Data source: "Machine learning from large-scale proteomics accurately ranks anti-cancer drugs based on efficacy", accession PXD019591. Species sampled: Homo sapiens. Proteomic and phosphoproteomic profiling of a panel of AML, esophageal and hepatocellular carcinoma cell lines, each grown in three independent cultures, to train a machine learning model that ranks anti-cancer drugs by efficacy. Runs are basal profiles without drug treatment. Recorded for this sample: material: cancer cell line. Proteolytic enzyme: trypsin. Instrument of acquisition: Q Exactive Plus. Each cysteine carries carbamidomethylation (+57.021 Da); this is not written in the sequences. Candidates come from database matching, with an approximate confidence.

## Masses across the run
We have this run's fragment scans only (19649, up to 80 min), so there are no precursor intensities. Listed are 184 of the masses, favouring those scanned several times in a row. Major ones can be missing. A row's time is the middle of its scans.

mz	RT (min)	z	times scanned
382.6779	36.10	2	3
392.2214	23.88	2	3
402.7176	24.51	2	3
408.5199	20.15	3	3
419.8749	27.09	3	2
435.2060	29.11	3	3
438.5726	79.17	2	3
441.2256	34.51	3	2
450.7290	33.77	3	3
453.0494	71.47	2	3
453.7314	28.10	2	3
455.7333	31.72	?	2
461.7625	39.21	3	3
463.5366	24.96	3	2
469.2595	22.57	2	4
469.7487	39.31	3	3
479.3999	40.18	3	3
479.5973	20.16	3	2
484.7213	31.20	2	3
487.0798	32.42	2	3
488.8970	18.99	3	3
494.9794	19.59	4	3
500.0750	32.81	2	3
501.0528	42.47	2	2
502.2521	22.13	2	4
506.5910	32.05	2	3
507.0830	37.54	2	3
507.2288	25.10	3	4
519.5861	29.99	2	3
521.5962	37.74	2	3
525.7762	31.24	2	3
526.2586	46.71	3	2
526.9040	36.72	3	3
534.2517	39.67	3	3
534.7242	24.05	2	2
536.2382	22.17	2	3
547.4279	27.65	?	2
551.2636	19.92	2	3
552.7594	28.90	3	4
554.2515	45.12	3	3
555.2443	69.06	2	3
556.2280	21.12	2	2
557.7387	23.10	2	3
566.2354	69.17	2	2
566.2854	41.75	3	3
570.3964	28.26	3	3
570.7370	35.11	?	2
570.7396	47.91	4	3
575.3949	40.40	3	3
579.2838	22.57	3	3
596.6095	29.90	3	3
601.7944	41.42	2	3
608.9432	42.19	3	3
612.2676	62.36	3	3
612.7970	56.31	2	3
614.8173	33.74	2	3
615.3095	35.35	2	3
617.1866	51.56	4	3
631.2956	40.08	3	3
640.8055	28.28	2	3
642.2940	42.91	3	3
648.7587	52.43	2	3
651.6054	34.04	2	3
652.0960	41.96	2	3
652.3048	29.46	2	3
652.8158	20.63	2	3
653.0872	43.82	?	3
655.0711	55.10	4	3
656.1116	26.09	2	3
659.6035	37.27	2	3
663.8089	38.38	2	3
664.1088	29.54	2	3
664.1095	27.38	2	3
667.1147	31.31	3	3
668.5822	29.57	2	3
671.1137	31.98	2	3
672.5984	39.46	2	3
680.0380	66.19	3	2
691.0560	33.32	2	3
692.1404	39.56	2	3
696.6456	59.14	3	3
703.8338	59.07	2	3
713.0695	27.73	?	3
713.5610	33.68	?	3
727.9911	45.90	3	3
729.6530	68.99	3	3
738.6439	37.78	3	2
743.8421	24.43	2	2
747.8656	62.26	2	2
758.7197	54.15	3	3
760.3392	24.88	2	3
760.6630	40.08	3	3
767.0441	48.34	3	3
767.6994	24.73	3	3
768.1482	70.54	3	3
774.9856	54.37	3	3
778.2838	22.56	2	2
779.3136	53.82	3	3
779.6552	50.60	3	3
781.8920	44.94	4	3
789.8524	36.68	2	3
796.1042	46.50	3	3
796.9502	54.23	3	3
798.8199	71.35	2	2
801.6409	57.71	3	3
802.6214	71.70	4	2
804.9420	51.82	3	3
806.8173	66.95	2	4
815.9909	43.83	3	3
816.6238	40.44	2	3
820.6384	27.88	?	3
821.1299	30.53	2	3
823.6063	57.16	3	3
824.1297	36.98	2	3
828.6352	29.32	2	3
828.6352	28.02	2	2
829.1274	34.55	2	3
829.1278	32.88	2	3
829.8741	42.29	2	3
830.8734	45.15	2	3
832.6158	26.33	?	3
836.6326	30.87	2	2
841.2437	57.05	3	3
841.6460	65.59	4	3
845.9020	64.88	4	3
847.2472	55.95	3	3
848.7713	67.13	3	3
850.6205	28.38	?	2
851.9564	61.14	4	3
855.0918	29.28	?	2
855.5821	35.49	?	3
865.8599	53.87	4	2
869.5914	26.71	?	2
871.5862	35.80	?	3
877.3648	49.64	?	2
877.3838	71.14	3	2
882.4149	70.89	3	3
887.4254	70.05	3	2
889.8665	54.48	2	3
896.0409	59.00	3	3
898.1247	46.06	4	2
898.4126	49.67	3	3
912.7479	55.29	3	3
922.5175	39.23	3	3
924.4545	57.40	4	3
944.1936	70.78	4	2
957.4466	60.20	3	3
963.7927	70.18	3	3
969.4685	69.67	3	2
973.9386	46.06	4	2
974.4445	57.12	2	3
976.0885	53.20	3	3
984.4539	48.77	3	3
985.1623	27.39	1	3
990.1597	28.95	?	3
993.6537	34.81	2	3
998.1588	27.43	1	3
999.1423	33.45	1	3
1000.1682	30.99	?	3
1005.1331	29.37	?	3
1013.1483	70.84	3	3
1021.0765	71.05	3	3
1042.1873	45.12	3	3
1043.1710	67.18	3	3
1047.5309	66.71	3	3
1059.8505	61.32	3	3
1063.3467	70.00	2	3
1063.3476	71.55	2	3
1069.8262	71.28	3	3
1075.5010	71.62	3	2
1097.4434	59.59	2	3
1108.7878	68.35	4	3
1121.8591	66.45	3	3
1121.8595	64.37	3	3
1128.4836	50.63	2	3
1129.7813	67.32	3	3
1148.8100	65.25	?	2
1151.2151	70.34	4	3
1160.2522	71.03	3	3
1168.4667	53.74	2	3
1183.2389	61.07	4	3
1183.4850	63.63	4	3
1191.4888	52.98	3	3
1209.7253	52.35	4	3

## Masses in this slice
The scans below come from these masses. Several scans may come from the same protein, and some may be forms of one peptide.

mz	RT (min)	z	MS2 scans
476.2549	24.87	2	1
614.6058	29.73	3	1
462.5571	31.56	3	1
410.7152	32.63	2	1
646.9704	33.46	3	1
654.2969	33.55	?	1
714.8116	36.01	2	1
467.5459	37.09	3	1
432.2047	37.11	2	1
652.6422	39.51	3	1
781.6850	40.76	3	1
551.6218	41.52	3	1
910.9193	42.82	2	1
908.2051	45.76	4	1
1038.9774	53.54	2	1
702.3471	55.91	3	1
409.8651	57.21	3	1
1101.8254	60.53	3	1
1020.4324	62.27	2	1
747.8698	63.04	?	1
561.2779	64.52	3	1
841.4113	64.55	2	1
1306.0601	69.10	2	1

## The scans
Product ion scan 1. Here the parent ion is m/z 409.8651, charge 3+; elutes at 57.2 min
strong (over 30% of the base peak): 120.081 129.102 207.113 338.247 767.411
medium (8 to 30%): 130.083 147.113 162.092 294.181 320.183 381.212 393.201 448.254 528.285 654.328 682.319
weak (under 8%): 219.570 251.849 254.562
Proposed peptide: no reliable match

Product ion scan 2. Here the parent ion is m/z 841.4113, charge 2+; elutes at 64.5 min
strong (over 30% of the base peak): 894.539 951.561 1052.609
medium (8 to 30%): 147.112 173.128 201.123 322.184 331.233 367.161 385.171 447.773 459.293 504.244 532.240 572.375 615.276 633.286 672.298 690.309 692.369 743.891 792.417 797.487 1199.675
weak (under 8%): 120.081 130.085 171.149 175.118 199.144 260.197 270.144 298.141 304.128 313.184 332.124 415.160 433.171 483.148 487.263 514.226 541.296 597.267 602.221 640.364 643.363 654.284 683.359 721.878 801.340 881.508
Proposed peptide: SLS[+79.9663]DFTGPPQLQALK, near certain, 98%
From: Supervillin (SVIL, O95425)
Matched peaks:
120.08 → F immonium
130.09 → y1-NH3
147.11 → y1
173.13 → a2
201.12 → b2
260.20 → y2
270.14 → b3-H3PO4
313.18 → LQA internal
331.23 → y3
385.17 → b4-H3PO4
447.77 → y8++
459.29 → y4
483.15 → b4
532.24 → b5-H3PO4
572.38 → y5
633.29 → b6-H3PO4
690.31 → b7-H3PO4
692.37 → y13-H3PO4++
792.42 → prec-H3PO4++
797.49 → y7
894.54 → y8
951.56 → y9
1052.61 → y10
1199.68 → y11

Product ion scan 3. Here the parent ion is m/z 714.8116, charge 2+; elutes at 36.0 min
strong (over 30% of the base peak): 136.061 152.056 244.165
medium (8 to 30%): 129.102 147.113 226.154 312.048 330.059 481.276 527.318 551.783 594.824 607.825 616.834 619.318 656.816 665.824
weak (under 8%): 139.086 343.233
Proposed peptide: [+42.0106]-ATS[+79.9663]PQKS[+79.9663]PSVPK, toss-up, 45% or [+42.0106]-AT[+79.9663]SPQKS[+79.9663]PSVPK, long shot, 35% or [+42.0106]-AT[+79.9663]S[+79.9663]PQKSPSVPK, long shot, 10%
These differ only in where the modification sits.
From: Alpha-parvin (PARVA, Q9NVD7)
Matched peaks (first sequence):
129.10 → y1-H2O
147.11 → y1
226.15 → y2-H2O
244.17 → y2
343.23 → y3
527.32 → y5
665.82 → prec-H3PO4++

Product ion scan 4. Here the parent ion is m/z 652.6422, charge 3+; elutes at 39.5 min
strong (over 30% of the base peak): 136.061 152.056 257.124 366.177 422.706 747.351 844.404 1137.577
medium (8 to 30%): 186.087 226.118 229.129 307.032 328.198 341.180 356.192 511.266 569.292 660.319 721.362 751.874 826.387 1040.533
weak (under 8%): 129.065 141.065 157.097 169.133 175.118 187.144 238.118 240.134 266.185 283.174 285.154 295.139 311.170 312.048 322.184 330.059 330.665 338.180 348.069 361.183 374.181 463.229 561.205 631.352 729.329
Proposed peptide: AGGAVPQS[+79.9663]APPVPSGGSHFR, near certain, 99%
From: ETS domain-containing transcription factor ERF (ERF, P50548)
Matched peaks:
129.07 → b2
175.12 → y1
186.09 → b3
226.12 → PQ internal
229.13 → a4
257.12 → b4
285.15 → GGAV internal
322.18 → y2
328.20 → a5
330.67 → y6++
338.18 → b5-H2O
341.18 → VPSG internal
356.19 → b5
374.18 → y7++
422.71 → y8++
561.21 → PQS[+79.9663]AP internal
569.29 → y11++
660.32 → y6
721.36 → b9-H3PO4
747.35 → y7
751.87 → y15-H3PO4++
826.39 → y8-H2O
844.40 → y8
1040.53 → y10
1137.58 → y11

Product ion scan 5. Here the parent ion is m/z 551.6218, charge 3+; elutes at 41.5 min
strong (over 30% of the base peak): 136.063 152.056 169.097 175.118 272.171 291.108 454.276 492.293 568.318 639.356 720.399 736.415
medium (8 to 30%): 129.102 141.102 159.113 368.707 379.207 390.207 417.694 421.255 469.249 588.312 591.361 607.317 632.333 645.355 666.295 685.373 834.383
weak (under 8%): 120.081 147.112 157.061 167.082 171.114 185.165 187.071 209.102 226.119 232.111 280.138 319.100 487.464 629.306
Proposed peptide: IVAHAVEVPAVQS[+79.9663]PR, near certain, 99%
From: Sororin (CDCA5, Q96FF9)
Matched peaks:
141.10 → PA-CO internal
169.10 → PA internal
171.11 → VA internal
175.12 → y1
185.17 → a2
209.10 → AH internal
272.17 → y2
280.14 → AHA internal
368.71 → y7-H3PO4++
379.21 → VAHA internal
417.69 → y7++
421.26 → b4
469.25 → y4-H3PO4
492.29 → b5
568.32 → y5-H3PO4
591.36 → b6
639.36 → y6-H3PO4
666.30 → y5
720.40 → b7
736.42 → y7-H3PO4
834.38 → y7

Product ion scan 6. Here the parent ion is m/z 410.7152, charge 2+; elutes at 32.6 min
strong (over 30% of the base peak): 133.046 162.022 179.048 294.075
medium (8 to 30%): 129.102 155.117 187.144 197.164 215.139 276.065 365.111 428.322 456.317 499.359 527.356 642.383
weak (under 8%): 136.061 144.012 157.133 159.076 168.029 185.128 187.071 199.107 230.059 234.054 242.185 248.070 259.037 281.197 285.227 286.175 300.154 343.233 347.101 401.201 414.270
Proposed peptide: KITIADC, near certain, 98%
From: Peptidyl-prolyl cis-trans isomerase A (PPIA, P62937) (or a close relative)
Matched peaks:
157.13 → IA-CO internal
159.08 → AD-CO internal
179.05 → y1
185.13 → IA internal
187.07 → AD internal
187.14 → IT-CO internal
215.14 → IT internal
242.19 → b2
276.07 → y2-H2O
286.18 → TIA internal
294.08 → y2
300.15 → IAD internal
343.23 → b3
347.10 → y3-H2O
365.11 → y3
401.20 → TIAD internal
428.32 → a4
456.32 → b4
499.36 → a5
527.36 → b5
642.38 → b6

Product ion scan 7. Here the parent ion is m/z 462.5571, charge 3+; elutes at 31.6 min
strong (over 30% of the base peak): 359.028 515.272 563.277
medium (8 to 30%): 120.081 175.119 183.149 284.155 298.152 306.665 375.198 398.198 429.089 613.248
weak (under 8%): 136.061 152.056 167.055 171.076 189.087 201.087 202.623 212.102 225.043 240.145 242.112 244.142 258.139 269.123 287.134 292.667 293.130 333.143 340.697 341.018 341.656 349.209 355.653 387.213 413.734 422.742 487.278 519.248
Proposed peptide: FRT[+79.9663]QPITSAER, near certain, 99%
From: Supervillin (SVIL, O95425)
Matched peaks:
120.08 → F immonium
171.08 → TS-H2O internal
175.12 → y1
189.09 → TS internal
201.09 → AE internal
258.14 → b4-H3PO4++
287.13 → y2-NH3
306.67 → b5-H3PO4++
355.65 → b5++
375.20 → y3
387.21 → y7++
413.73 → b7-H3PO4++
515.27 → b4-H3PO4
563.28 → y5
613.25 → b4

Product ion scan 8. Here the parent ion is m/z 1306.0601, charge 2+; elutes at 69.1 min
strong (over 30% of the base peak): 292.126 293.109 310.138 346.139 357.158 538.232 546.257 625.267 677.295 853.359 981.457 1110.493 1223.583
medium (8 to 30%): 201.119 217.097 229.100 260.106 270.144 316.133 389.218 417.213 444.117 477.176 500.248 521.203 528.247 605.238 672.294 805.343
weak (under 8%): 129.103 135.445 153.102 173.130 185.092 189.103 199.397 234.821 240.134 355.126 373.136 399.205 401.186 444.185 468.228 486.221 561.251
Proposed peptide: SLS[+79.9663]FEMQQDELIEKPMSPMQY, likely, 80% or S[+79.9663]LSFEMQQDELIEKPMSPMQY, long shot, 20%
These differ only in where the modification sits.
From: Influenza virus NS1A-binding protein (IVNS1ABP, Q9Y6Y0)
Matched peaks (first sequence):
173.13 → a2
185.09 → SP internal
229.10 → PM internal
260.11 → MQ internal
270.14 → b3-H3PO4
293.11 → y2-NH3
310.14 → y2
316.13 → PMS internal
355.13 → QDE-H2O internal
357.16 → PMQ internal
373.14 → QDE internal
417.21 → b4-H3PO4
444.12 → S[+79.9663]FE internal
486.22 → QDEL internal
521.20 → y4-NH3
538.23 → y4
546.26 → b5-H3PO4
625.27 → y5
677.30 → b6-H3PO4
805.34 → b7-H3PO4
853.36 → y7
981.46 → y8
1110.49 → y9
1223.58 → y10

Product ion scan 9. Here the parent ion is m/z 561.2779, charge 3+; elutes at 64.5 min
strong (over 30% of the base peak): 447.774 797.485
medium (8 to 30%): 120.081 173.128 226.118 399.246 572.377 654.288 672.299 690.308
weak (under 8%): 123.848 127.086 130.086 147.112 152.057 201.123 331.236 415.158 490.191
The same neutral mass as scan 2, at another charge and at about the same time. Recurring here: that scan's b2, y1, y3, y5, y7 and y8++.
Proposed peptide: SLS[+79.9663]DFTGPPQLQALK, toss-up, 55% or SLSDFT[+79.9663]GPPQLQALK, long shot, 20% or S[+79.9663]LSDFTGPPQLQALK, long shot, 10%
These differ only in where the modification sits.
From: Supervillin (SVIL, O95425)
Matched peaks (first sequence):
120.08 → F immonium
130.09 → y1-NH3
147.11 → y1
173.13 → a2
201.12 → b2
226.12 → PQ internal
331.24 → y3
399.25 → y7++
447.77 → y8++
572.38 → y5
690.31 → b7-H3PO4
797.49 → y7

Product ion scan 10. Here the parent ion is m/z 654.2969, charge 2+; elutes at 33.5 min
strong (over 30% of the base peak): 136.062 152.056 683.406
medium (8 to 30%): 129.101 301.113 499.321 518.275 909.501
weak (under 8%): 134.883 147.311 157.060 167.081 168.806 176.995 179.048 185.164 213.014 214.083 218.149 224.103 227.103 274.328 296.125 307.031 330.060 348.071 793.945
Proposed peptide: SSGS[+79.9663]PEPSPAIAK, very likely, 85%
From: DDB1- and CUL4-associated factor 15 (DCAF15, Q66K64)
Matched peaks:
129.10 → y1-H2O
157.06 → b2-H2O
214.08 → b3-H2O
218.15 → y2
301.11 → b4-H3PO4
499.32 → y5
518.28 → y11-H3PO4++
683.41 → y7
909.50 → y9

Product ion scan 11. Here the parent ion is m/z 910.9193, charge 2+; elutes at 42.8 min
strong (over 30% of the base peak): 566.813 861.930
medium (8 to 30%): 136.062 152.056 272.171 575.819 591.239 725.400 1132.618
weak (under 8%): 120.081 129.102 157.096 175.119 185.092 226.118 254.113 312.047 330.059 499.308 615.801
Proposed peptide: SPSFGDPQLS[+79.9663]PEARPR, very likely, 90%
From: a variant or close relative of Supervillin (SVIL, O95425)
Matched peaks:
120.08 → F immonium
157.10 → a2
175.12 → y1
185.09 → b2
226.12 → PQ internal
254.11 → b3-H2O
272.17 → y2
499.31 → y4
566.81 → y10-H3PO4++
591.24 → b6
615.80 → y10++
725.40 → y6
861.93 → prec-H3PO4++
1132.62 → y10-H3PO4

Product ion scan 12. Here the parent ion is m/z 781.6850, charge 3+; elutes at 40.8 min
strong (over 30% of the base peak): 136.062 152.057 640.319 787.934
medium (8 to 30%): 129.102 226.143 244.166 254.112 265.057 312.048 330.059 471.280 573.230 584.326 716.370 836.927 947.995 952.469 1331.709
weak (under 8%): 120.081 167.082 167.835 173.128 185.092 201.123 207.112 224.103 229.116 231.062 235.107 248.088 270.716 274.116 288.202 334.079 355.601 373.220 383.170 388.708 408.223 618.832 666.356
Proposed peptide: S[+79.9663]PSFGDPQLS[+79.9663]PEARPSTGKPK, likely, 75% or SPS[+79.9663]FGDPQLS[+79.9663]PEARPSTGKPK, long shot, 15%
These differ only in where the modification sits.
From: Supervillin (SVIL, O95425)
Matched peaks (first sequence):
120.08 → F immonium
129.10 → y1-H2O
167.08 → b2-H3PO4
244.17 → y2
254.11 → b3-H3PO4
265.06 → b2
334.08 → b3-H2O
471.28 → y9++
573.23 → b6-H3PO4
584.33 → y11++
618.83 → y12-H3PO4++
787.93 → y15-H3PO4++
836.93 → y15++

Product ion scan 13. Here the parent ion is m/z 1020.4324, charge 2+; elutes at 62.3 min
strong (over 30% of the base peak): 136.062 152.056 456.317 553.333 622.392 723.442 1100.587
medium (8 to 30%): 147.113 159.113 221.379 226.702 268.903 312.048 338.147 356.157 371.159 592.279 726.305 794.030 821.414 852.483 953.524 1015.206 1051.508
Proposed peptide: ANSTSDS[+79.9663]VFTETPS[+79.9663]PVLK, long shot, 25% or ANS[+79.9663]TSDSVFTETPS[+79.9663]PVLK, long shot, 25% or ANSTS[+79.9663]DSVFTETPS[+79.9663]PVLK, long shot, 25% or ANST[+79.9663]SDSVFTETPS[+79.9663]PVLK, long shot, 15%
These differ only in where the modification sits.
From: Cdc42 effector protein 3 (CDC42EP3, Q9UKI2)
Matched peaks (first sequence):
147.11 → y1
356.16 → b4-H2O
456.32 → y4
622.39 → y6-H3PO4
723.44 → y7-H3PO4
821.41 → y7
852.48 → y8-H3PO4
953.52 → y9-H3PO4
1051.51 → y9
1100.59 → y10-H3PO4

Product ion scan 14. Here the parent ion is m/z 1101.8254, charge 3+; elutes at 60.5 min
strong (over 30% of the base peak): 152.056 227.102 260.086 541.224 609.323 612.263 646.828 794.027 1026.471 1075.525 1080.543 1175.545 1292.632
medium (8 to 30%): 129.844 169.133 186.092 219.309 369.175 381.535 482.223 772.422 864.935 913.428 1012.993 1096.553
Proposed peptide: EGLSGDALSS[+79.9663]PSAPEPVVGT[+79.9663]PDDKLDADYIK, toss-up, 40% or EGLSGDALS[+79.9663]SPSAPEPVVGT[+79.9663]PDDKLDADYIK, long shot, 10% or EGLSGDALSSPS[+79.9663]APEPVVGT[+79.9663]PDDKLDADYIK, long shot, 5%
These differ only in where the modification sits.
From: SEC14-like protein 1 (SEC14L1, Q92503), if the peptide is right
Matched peaks (first sequence):
227.10 → PE internal
260.09 → SGD internal
369.18 → b4-H2O
482.22 → PSAPE internal
541.22 → b6-H2O
609.32 → y5
612.26 → b7-H2O
646.83 → y11++
913.43 → y16++
1012.99 → y19-H3PO4++
1026.47 → y18++
1080.54 → y9
1292.63 → y11

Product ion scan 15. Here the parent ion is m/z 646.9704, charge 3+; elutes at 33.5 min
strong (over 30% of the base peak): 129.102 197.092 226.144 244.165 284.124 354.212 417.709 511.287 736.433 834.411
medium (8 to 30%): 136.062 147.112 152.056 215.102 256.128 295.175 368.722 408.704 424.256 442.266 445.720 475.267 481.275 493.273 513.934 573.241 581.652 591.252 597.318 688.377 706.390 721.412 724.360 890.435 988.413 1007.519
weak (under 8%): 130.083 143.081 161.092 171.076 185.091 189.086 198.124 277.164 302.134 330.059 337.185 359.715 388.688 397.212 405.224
Proposed peptide: [+42.0106]-ATSPQKS[+79.9663]PSVPKS[+79.9663]PTPK, likely, 65% or [+42.0106]-ATSPQKS[+79.9663]PSVPKSPT[+79.9663]PK, long shot, 20% or [+42.0106]-ATS[+79.9663]PQKSPSVPKS[+79.9663]PTPK, long shot, 10%
These differ only in where the modification sits.
From: Alpha-parvin (PARVA, Q9NVD7)
Matched peaks (first sequence):
129.10 → y1-H2O
147.11 → y1
161.09 → TS-CO internal
171.08 → TS-H2O internal
185.09 → SP internal
189.09 → TS internal
197.09 → b2-H2O
215.10 → b2
244.17 → y2
284.12 → b3-H2O
302.13 → b3
354.21 → PQK internal
368.72 → y7-H3PO4++
408.70 → y7-H2O++
417.71 → y7++
424.26 → y4-H2O
442.27 → y4
511.29 → y5-H3PO4
591.25 → y5-H2O
724.36 → b7-H3PO4
736.43 → y7-H3PO4
834.41 → y7
988.41 → b9-H2O
1007.52 → b10-H3PO4

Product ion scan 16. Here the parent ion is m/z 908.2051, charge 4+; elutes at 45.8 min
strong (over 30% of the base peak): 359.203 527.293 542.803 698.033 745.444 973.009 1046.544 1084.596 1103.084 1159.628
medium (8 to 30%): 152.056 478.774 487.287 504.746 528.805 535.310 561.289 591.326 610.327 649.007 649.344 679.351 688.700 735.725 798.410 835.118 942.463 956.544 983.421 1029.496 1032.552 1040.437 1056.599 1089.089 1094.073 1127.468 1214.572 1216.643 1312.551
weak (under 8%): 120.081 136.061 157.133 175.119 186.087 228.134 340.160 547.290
Proposed peptide: unknown

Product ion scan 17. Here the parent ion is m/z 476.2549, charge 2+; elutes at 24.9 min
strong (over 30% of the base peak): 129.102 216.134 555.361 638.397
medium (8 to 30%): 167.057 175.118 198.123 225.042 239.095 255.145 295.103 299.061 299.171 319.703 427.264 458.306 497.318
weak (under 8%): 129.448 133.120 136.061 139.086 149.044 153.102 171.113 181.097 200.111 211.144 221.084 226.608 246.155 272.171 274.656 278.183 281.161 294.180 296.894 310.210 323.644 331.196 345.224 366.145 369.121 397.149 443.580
Proposed peptide: SKT[+79.9663]PLVAR, near certain, 99%
From: Protein ITPRID2 (ITPRID2, P28290)
Matched peaks:
171.11 → VA internal
175.12 → y1
198.12 → b2-H2O
211.14 → PL internal
216.13 → b2
246.16 → y2
278.18 → y5++
299.17 → b3-H3PO4
310.21 → PLV internal
319.70 → y6-H3PO4++
345.22 → y3
397.15 → b3
427.26 → prec-H3PO4++
458.31 → y4
555.36 → y5
638.40 → y6-H3PO4

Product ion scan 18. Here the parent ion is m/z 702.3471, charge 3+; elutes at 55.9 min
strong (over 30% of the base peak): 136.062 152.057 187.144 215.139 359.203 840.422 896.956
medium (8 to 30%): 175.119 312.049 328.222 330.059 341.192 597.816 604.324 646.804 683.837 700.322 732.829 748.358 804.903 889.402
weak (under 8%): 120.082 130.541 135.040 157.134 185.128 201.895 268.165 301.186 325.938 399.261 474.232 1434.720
Proposed peptide: TLLALEGDGLVRS[+79.9663]PEDPSR, near certain, 99%
From: Supervillin (SVIL, O95425)
Matched peaks:
157.13 → LA-CO internal
175.12 → y1
185.13 → LA internal
187.14 → a2
215.14 → b2
328.22 → b3
341.19 → y3-H2O
359.20 → y3
399.26 → b4
474.23 → y4
597.82 → y11-H3PO4++
646.80 → y11++
683.84 → y13-H3PO4++
700.32 → y6
732.83 → y13++
748.36 → y14-H3PO4++
804.90 → y15-H3PO4++
840.42 → y16-H3PO4++
889.40 → y16++
896.96 → y17-H3PO4++

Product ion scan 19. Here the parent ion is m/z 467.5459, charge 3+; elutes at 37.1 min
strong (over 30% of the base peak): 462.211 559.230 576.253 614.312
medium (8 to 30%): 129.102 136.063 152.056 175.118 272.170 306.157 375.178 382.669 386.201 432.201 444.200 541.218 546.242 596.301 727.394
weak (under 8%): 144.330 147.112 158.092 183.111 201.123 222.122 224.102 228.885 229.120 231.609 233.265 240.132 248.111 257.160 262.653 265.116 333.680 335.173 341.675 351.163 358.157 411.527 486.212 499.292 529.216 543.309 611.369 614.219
Proposed peptide: KQELDLNSS[+79.9663]MR, very likely, 90% or KQELDLNS[+79.9663]SMR, long shot, 10%
These differ only in where the modification sits.
From: Protein PALS1 (PALS1, Q8N3R9)
Matched peaks (first sequence):
158.09 → y1-NH3
175.12 → y1
201.12 → LD-CO internal
229.12 → LD internal
231.61 → y4-H3PO4++
240.13 → b2-NH3
257.16 → b2
306.16 → y2
358.16 → ELD internal
375.18 → y3-H3PO4
386.20 → b3
462.21 → y4-H3PO4
499.29 → b4
576.25 → y5-H3PO4
596.30 → b5-H2O
614.31 → b5
727.39 → b6

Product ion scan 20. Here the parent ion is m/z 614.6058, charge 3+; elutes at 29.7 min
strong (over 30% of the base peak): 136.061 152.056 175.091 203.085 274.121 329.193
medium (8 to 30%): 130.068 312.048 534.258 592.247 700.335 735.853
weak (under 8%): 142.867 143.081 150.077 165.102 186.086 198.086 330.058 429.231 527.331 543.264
Proposed peptide: MAAAGGTVS[+79.9663]GPSSACKPGR, toss-up, 50% or MAAAGGTVSGPSS[+79.9663]ACKPGR, long shot, 20% or MAAAGGTVSGPS[+79.9663]SACKPGR, long shot, 15%
These differ only in where the modification sits.
From: E3 ubiquitin-protein ligase HECTD1 (HECTD1, Q9ULT8)
Matched peaks (first sequence):
143.08 → AA internal
165.10 → y3++
175.09 → a2
186.09 → AGG internal
203.09 → b2
274.12 → b3
329.19 → y3
543.26 → y11-H3PO4++
592.25 → y11++
700.34 → y15-H3PO4++
735.85 → y16-H3PO4++

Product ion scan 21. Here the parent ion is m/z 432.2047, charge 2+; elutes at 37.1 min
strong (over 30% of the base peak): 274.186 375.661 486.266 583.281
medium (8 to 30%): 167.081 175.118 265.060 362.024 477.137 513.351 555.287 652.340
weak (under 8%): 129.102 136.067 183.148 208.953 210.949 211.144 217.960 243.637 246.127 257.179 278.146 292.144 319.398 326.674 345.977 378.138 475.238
Proposed peptide: LPS[+79.9663]PDVR, near certain, 99%
From: Uncharacterized protein C1orf198 (C1orf198, Q9H425)
Matched peaks:
175.12 → y1
183.15 → a2
211.14 → b2
243.64 → y4++
265.06 → PS[+79.9663] internal
274.19 → y2
278.15 → y5-H3PO4++
326.67 → y6-H3PO4++
375.66 → y6++
378.14 → b3
477.14 → PS[+79.9663]PD internal
486.27 → y4
555.29 → y5-H3PO4
652.34 → y6-H3PO4

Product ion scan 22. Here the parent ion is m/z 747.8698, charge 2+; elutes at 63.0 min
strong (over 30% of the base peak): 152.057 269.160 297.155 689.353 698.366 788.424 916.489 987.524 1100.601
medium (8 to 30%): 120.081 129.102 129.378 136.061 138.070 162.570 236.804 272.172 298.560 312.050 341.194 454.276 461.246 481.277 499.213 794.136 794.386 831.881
Proposed peptide: NS[+79.9663]ILAQVLDQSAR, near certain, 99%
From: Programmed cell death protein 5 (PDCD5, O14737)
Matched peaks:
297.16 → b3-H3PO4
461.25 → y4
481.28 → b5-H3PO4
689.35 → y6
788.42 → y7
916.49 → y8
987.52 → y9
1100.60 → y10

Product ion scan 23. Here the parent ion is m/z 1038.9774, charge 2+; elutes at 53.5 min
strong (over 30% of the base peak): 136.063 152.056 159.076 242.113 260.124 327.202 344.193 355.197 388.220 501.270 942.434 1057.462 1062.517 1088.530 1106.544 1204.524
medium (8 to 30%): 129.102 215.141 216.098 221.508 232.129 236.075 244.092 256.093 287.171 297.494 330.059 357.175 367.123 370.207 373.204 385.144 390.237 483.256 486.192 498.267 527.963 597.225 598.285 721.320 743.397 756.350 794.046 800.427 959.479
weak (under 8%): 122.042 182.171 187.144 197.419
Proposed peptide: TGTLQDGTVFDTNIQTS[+79.9663]AK, near certain, 98%
From: Peptidyl-prolyl cis-trans isomerase FKBP3 (FKBP3, Q00688)
Matched peaks:
129.10 → y1-H2O
159.08 → b2
187.14 → TL-CO internal
215.14 → TL internal
216.10 → TN internal
232.13 → a3
242.11 → b3-H2O
244.09 → QD internal
260.12 → b3
287.17 → y3-H3PO4
355.20 → b4-H2O
357.18 → LQD internal
373.20 → b4
385.14 → y3
388.22 → y4-H3PO4
483.26 → b5-H2O
486.19 → y4
501.27 → b5
597.23 → y5-NH3
598.29 → b6-H2O
743.40 → y7-H3PO4
756.35 → b8-H2O
942.43 → y8
959.48 → y9-H3PO4
1057.46 → y9
1106.54 → y10-H3PO4
1204.52 → y10

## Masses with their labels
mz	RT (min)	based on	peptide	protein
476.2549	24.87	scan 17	SKT[+79.9663]PLVAR	ITPRID2
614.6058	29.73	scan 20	MAAAGGTVS[+79.9663]GPSSACKPGR (site uncertain)	HECTD1
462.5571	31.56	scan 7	FRT[+79.9663]QPITSAER	SVIL
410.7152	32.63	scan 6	KITIADC	PPIA (or a close relative)
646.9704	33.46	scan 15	[+42.0106]-ATSPQKS[+79.9663]PSVPKS[+79.9663]PTPK (site uncertain)	PARVA
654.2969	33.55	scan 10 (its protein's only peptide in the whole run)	SSGS[+79.9663]PEPSPAIAK	DCAF15 (rests on one peptide)
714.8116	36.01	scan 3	[+42.0106]-ATS[+79.9663]PQKS[+79.9663]PSVPK (site uncertain)	PARVA
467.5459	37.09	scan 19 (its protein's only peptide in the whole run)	KQELDLNSS[+79.9663]MR (site uncertain)	PALS1 (rests on one peptide)
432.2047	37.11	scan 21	LPS[+79.9663]PDVR	C1orf198
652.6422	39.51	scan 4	AGGAVPQS[+79.9663]APPVPSGGSHFR	ERF
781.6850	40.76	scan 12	S[+79.9663]PSFGDPQLS[+79.9663]PEARPSTGKPK (site uncertain)	SVIL
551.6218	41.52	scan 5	IVAHAVEVPAVQS[+79.9663]PR	CDCA5
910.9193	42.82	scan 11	SPSFGDPQLS[+79.9663]PEARPR	a variant or close relative of SVIL
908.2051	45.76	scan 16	unknown	-
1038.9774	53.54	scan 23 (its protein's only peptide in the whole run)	TGTLQDGTVFDTNIQTS[+79.9663]AK	FKBP3 (rests on one peptide)
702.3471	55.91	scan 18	TLLALEGDGLVRS[+79.9663]PEDPSR	SVIL
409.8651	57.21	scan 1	unknown	-
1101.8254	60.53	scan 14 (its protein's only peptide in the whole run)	EGLSGDALSS[+79.9663]PSAPEPVVGT[+79.9663]PDDKLDADYIK (only a guess)	SEC14L1, if the peptide is right (rests on one peptide)
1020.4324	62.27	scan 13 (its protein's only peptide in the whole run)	ANSTSDS[+79.9663]VFTETPS[+79.9663]PVLK (site uncertain)	CDC42EP3 (rests on one peptide)
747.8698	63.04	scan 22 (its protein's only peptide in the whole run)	NS[+79.9663]ILAQVLDQSAR	PDCD5 (rests on one peptide)
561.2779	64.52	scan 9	SLS[+79.9663]DFTGPPQLQALK (site uncertain)	SVIL
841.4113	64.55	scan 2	SLS[+79.9663]DFTGPPQLQALK	SVIL
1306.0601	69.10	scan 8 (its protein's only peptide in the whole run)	SLS[+79.9663]FEMQQDELIEKPMSPMQY (site uncertain)	IVNS1ABP (rests on one peptide)

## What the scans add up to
- Scans 2, 7, 9, 11, 12 and 18: 5 peptides of Supervillin (SVIL, O95425) or of its close relatives.
- Scans 3 and 15: 2 peptides of Alpha-parvin (PARVA, Q9NVD7). These scans cover residues 2-18 of its 372 residues.